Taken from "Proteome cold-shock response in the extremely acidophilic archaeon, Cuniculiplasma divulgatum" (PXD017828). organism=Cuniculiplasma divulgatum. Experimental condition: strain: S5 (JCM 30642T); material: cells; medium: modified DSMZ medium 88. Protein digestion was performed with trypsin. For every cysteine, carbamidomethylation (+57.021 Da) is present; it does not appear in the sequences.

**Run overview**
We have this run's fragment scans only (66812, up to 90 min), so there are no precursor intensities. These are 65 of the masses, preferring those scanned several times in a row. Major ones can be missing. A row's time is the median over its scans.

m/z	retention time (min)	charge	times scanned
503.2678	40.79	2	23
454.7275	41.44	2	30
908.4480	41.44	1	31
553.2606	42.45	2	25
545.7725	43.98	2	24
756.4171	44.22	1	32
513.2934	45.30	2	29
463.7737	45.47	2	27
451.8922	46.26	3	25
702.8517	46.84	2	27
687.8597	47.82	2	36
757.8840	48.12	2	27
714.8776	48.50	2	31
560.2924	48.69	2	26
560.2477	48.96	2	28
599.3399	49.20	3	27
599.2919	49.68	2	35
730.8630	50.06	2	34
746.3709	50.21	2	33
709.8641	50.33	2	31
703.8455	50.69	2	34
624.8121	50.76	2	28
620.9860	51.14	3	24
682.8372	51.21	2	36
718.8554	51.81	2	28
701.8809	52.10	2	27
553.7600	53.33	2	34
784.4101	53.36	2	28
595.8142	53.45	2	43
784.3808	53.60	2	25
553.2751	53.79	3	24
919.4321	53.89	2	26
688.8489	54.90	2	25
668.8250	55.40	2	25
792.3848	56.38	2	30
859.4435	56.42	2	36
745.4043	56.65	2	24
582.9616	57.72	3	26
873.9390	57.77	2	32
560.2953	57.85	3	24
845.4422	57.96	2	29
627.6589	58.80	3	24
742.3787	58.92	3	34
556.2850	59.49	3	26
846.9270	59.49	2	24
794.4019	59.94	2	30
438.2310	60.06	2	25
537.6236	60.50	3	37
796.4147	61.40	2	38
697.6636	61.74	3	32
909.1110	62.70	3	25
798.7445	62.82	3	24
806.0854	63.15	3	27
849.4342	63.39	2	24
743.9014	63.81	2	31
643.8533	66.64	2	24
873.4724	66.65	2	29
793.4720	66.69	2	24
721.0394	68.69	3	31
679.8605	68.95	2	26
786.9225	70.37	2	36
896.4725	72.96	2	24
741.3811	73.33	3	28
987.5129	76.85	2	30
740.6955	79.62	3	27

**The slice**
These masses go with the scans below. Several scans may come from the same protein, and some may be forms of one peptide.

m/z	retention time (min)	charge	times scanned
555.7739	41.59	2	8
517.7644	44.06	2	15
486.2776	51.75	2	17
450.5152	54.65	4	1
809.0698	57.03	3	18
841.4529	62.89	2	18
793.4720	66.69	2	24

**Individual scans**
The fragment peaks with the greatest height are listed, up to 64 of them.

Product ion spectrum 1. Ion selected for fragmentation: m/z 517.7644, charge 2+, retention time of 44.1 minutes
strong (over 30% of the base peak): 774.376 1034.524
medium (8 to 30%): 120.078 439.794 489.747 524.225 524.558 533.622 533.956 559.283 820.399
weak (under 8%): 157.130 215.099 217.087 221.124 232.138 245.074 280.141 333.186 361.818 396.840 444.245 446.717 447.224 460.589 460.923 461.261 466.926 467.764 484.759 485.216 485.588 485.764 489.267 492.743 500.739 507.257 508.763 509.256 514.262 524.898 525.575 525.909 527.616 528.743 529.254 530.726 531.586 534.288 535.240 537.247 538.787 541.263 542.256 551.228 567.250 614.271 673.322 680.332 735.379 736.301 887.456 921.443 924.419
First choice: ITFNPETGR (0.99)
From: Electron transfer flavoprotein subunit alpha/beta (CSP5_0196, A0A1N5SEN8)
Fragment matches:
232.14 → y(2) +GR
333.19 → y(3) +T
559.28 → y(5) +PE
280.14 → y(5)^2
673.32 → y(6) +N
820.40 → y(7) +F
921.44 → y(8) +T
541.26 → y(5)-18
542.26 → y(5)-17
508.76 → p-18^2
509.26 → p-17^2
1034.52 → p
120.08 → immonium F

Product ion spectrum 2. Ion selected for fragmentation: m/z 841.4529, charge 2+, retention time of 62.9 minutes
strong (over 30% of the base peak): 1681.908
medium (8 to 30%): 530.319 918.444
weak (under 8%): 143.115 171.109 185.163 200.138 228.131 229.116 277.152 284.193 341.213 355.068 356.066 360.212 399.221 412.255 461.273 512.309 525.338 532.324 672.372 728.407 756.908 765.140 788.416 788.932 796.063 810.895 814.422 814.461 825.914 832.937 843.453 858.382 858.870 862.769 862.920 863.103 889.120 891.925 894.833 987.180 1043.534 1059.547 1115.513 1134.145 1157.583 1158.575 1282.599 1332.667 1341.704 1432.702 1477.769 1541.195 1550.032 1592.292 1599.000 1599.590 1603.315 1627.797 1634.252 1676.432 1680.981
First choice: NILAINNDPNAPIFR (0.90)
From: Electron transfer flavoprotein subunit alpha/beta (CSP5_0196, A0A1N5SEN8)
Fragment matches:
532.32 → y(4)
814.46 → y(7) +PNA
1043.53 → y(9) +ND
1157.58 → y(10) +N
1341.70 → y(12) +AI
228.13 → b(2) +NI
341.21 → b(3) +L
412.26 → b(4) +A
525.34 → b(5) +I
399.22 → y(7)-17^2
200.14 → a(2)
832.94 → p-17^2
1681.91 → p

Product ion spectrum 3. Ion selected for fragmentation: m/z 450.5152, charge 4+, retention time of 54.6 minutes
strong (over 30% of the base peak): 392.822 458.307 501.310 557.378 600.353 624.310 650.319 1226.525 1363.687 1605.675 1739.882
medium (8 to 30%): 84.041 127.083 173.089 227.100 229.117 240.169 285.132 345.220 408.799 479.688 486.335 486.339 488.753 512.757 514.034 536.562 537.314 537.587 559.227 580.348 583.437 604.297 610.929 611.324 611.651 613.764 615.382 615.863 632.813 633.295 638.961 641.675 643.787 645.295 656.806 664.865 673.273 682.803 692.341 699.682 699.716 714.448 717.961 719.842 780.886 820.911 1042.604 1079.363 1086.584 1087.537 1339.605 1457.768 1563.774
First choice: TKPEIATVRPGIFLEK (0.30) or another sequence or form (0.70)
From: Electron transfer flavoprotein subunit alpha/beta (CSP5_0196, A0A1N5SEN8), if the peptide is right
Fragment matches:
580.35 → y(10)^2
615.86 → y(11)^2 +A
600.35 → p^3

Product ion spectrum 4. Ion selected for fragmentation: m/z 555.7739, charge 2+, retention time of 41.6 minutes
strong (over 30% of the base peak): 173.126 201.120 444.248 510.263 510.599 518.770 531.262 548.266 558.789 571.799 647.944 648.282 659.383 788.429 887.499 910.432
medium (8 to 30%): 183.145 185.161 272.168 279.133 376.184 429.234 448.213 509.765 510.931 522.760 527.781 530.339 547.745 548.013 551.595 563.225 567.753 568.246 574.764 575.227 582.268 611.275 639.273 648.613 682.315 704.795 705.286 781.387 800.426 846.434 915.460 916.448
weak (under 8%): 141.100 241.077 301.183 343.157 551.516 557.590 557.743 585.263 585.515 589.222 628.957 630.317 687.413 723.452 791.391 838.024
First choice: VTVEQDYEK (0.45) or another sequence or form (0.55)
From: Electron transfer flavoprotein subunit alpha/beta (CSP5_0196, A0A1N5SEN8), if the peptide is right
Fragment matches:
682.32 → y(5)
910.43 → y(7) +VE
201.12 → b(2) +VT
429.23 → b(4) +VE
173.13 → a(2)

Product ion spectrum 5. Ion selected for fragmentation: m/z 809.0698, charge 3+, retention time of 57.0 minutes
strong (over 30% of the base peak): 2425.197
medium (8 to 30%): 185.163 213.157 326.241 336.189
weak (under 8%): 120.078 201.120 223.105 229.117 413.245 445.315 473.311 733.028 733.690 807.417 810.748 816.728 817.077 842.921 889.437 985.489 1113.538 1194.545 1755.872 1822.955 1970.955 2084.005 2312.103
First choice: LDINGNDASLTVVSGTEALHNER (0.60) or another sequence or form (0.40)
From: Electron transfer flavoprotein subunit alpha/beta (CSP5_0196, A0A1N5SEN8), if the peptide is right
Fragment matches:
1113.54 → y(10)
985.49 → y(19)^2
2084.01 → y(20) +N
2312.10 → y(22) +DI
229.12 → b(2) +LD
201.12 → a(2)
2425.20 → p

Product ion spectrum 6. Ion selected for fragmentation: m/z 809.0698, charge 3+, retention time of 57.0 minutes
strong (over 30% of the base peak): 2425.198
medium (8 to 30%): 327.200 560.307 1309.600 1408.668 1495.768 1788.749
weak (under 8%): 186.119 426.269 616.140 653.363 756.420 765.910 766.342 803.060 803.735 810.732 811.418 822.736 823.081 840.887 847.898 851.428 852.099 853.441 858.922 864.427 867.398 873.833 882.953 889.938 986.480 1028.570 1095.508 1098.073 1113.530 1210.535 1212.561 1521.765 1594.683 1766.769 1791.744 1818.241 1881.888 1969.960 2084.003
First choice: LDINGNDASLTVVSGTEALHNER (0.60) or another sequence or form (0.40)
From: Electron transfer flavoprotein subunit alpha/beta (CSP5_0196, A0A1N5SEN8), if the peptide is right
Fragment matches:
1113.53 → y(10)
1969.96 → y(19)
2084.00 → y(20) +N
1095.51 → y(10)-18
803.06 → p-18^3
2425.20 → p

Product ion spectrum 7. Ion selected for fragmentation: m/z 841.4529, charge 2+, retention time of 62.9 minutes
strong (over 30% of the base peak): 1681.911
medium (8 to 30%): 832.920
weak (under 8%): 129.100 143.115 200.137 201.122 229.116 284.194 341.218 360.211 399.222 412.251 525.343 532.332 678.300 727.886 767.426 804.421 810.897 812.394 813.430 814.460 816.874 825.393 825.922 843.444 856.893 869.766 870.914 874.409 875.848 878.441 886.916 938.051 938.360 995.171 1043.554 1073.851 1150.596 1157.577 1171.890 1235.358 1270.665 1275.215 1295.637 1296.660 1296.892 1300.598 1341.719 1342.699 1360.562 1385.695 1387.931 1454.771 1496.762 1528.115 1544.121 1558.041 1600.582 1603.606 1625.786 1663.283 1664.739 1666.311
Same precursor as scan 2 and at about the same time. The peaks in common include scan 2's b(3), b(4), b(5), y(4), y(7) and y(10).
First choice: NILAINNDPNAPIFR (0.90)
From: Electron transfer flavoprotein subunit alpha/beta (CSP5_0196, A0A1N5SEN8)
Fragment matches:
532.33 → y(4)
814.46 → y(7) +PNA
1157.58 → y(10) +NND
1270.67 → y(11) +I
1454.77 → y(13) +LA
727.89 → y(13)^2
341.22 → b(3) +NIL
412.25 → b(4) +A
525.34 → b(5) +I
1150.60 → b(11)
399.22 → y(7)-17^2
1342.70 → b(13)-18
200.14 → a(2)
1681.91 → p

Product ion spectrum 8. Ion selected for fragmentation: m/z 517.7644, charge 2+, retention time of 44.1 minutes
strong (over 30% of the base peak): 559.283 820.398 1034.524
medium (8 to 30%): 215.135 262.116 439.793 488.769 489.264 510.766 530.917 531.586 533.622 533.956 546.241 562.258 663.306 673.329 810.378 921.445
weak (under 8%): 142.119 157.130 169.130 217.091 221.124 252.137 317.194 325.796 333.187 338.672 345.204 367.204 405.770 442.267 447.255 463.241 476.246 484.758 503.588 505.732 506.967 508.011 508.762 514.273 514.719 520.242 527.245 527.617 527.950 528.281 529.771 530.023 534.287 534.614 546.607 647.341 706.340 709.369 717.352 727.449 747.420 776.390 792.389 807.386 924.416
Same precursor as scan 1 and at about the same time. The peaks in common include that scan's y(3), y(5), y(6), y(7) and y(8).
First choice: ITFNPETGR (0.99)
From: Electron transfer flavoprotein subunit alpha/beta (CSP5_0196, A0A1N5SEN8)
Fragment matches:
333.19 → y(3) +TGR
559.28 → y(5) +PE
673.33 → y(6) +N
820.40 → y(7) +F
921.45 → y(8) +T
215.14 → b(2) +IT
476.25 → b(4) +FN
508.76 → p-18^2
1034.52 → p

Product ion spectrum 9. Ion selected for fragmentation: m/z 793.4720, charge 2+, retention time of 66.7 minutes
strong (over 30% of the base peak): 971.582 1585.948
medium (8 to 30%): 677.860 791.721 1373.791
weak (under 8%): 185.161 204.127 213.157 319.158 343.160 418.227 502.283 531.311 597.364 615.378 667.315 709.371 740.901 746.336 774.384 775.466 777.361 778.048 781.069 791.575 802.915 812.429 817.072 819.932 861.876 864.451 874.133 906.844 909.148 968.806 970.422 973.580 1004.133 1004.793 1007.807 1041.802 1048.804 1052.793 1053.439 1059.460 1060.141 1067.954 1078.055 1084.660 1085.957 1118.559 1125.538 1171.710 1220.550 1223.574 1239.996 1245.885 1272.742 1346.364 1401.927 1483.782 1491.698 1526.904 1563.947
First choice: VITTSLPVLISVSEK (0.90)
From: Electron transfer flavoprotein subunit alpha/beta (CSP5_0196, A0A1N5SEN8)
Fragment matches:
775.47 → y(7)
971.58 → y(9) +PV
1084.66 → y(10) +L
1171.71 → y(11) +S
1272.74 → y(12) +T
1373.79 → y(13) +T
213.16 → b(2) +VI
502.28 → b(5) +TTS
615.38 → b(6) +L
597.36 → b(6)-18
185.16 → a(2)
1585.95 → p

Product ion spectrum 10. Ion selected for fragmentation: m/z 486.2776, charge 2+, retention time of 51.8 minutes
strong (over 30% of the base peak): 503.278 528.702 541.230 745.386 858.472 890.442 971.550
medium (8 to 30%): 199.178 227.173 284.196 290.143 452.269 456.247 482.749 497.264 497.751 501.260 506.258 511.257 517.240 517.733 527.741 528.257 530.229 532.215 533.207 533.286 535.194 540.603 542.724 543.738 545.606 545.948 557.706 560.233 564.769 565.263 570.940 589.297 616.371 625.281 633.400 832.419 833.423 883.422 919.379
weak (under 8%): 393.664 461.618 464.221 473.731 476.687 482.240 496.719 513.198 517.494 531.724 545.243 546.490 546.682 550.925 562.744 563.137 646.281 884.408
First choice: ILGVALDDR (0.98)
From: Electron transfer flavoprotein subunit alpha/beta (CSP5_0196, A0A1N5SEN8)
Fragment matches:
290.14 → y(2) +DR
589.30 → y(5) +ALD
745.39 → y(7) +GV
858.47 → y(8) +L
227.17 → b(2) +IL
284.20 → b(3) +G
199.18 → a(2)
971.55 → p

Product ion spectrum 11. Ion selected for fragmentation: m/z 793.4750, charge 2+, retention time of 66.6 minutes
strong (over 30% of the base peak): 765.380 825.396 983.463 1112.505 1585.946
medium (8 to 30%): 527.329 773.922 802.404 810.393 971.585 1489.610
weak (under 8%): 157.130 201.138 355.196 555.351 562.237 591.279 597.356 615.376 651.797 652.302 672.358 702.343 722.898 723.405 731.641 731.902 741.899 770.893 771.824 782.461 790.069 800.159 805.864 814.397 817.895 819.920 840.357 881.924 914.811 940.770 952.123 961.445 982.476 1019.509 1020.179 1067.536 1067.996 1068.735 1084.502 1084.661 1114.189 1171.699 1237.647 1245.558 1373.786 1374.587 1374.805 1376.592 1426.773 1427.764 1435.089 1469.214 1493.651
The same precursor as scan 9 and at about the same time. Recurring here: scan 9's b(6), y(9), y(10), y(11) and y(13).
First choice: VITTSLPVLISVSEK (0.90)
From: Electron transfer flavoprotein subunit alpha/beta (CSP5_0196, A0A1N5SEN8)
Fragment matches:
971.59 → y(9)
1084.66 → y(10) +L
1171.70 → y(11) +S
1373.79 → y(13) +TT
615.38 → b(6)
597.36 → b(6)-18
1585.95 → p

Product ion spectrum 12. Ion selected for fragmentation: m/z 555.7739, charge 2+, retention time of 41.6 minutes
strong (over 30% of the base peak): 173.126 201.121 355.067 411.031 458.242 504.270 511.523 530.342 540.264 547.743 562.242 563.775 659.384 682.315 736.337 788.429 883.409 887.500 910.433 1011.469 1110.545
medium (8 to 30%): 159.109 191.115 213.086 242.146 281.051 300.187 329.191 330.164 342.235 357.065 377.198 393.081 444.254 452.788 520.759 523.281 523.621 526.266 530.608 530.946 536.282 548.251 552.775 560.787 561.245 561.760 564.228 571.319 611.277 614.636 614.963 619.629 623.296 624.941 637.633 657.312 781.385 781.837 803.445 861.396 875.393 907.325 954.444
First choice: VTVEQDYEK (0.90)
From: Electron transfer flavoprotein subunit alpha/beta (CSP5_0196, A0A1N5SEN8)
Fragment matches:
682.32 → y(5)
910.43 → y(7) +VE
1011.47 → y(8) +T
201.12 → b(2) +VT
300.19 → b(3) +V
540.26 → b(5)-17
173.13 → a(2)
1110.55 → p

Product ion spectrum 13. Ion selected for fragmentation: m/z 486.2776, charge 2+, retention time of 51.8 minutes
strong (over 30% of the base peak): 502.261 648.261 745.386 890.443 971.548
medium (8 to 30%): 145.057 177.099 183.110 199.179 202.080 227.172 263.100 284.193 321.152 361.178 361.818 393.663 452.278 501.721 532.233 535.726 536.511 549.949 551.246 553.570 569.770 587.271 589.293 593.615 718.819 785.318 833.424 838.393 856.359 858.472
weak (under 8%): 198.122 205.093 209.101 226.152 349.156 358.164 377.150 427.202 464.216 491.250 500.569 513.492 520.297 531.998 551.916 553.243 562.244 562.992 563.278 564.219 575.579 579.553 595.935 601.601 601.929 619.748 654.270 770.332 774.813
Same precursor as scan 10 and at about the same time. The peaks in common include scan 10's b(2), b(3), y(5), y(7) and y(8).
First choice: ILGVALDDR (0.98)
From: Electron transfer flavoprotein subunit alpha/beta (CSP5_0196, A0A1N5SEN8)
Fragment matches:
589.29 → y(5)
745.39 → y(7) +GV
858.47 → y(8) +L
227.17 → b(2) +IL
284.19 → b(3) +G
199.18 → a(2)
971.55 → p

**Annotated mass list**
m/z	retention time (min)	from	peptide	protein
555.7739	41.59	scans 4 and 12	VTVEQDYEK	Electron transfer flavoprotein subunit alpha/beta (A0A1N5SEN8)
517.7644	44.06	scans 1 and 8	ITFNPETGR	Electron transfer flavoprotein subunit alpha/beta (A0A1N5SEN8)
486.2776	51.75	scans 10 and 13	ILGVALDDR	Electron transfer flavoprotein subunit alpha/beta (A0A1N5SEN8)
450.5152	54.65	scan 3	TKPEIATVRPGIFLEK (only a guess)	Electron transfer flavoprotein subunit alpha/beta (A0A1N5SEN8), if the peptide is right
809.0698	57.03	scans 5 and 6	LDINGNDASLTVVSGTEALHNER (uncertain)	Electron transfer flavoprotein subunit alpha/beta (A0A1N5SEN8), if the peptide is right
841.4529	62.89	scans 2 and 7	NILAINNDPNAPIFR	Electron transfer flavoprotein subunit alpha/beta (A0A1N5SEN8)
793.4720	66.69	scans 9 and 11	VITTSLPVLISVSEK	Electron transfer flavoprotein subunit alpha/beta (A0A1N5SEN8)

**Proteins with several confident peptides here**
- Scans 1, 2, 7, 8, 9, 10, 11, 12 and 13: 5 peptides of Electron transfer flavoprotein subunit alpha/beta (CSP5_0196, A0A1N5SEN8). These scans cover residues 16-24, 155-163, 167-181, 272-280 and 535-549 of its 574 residues. Scans 3, 4, 5 and 6 may belong here too.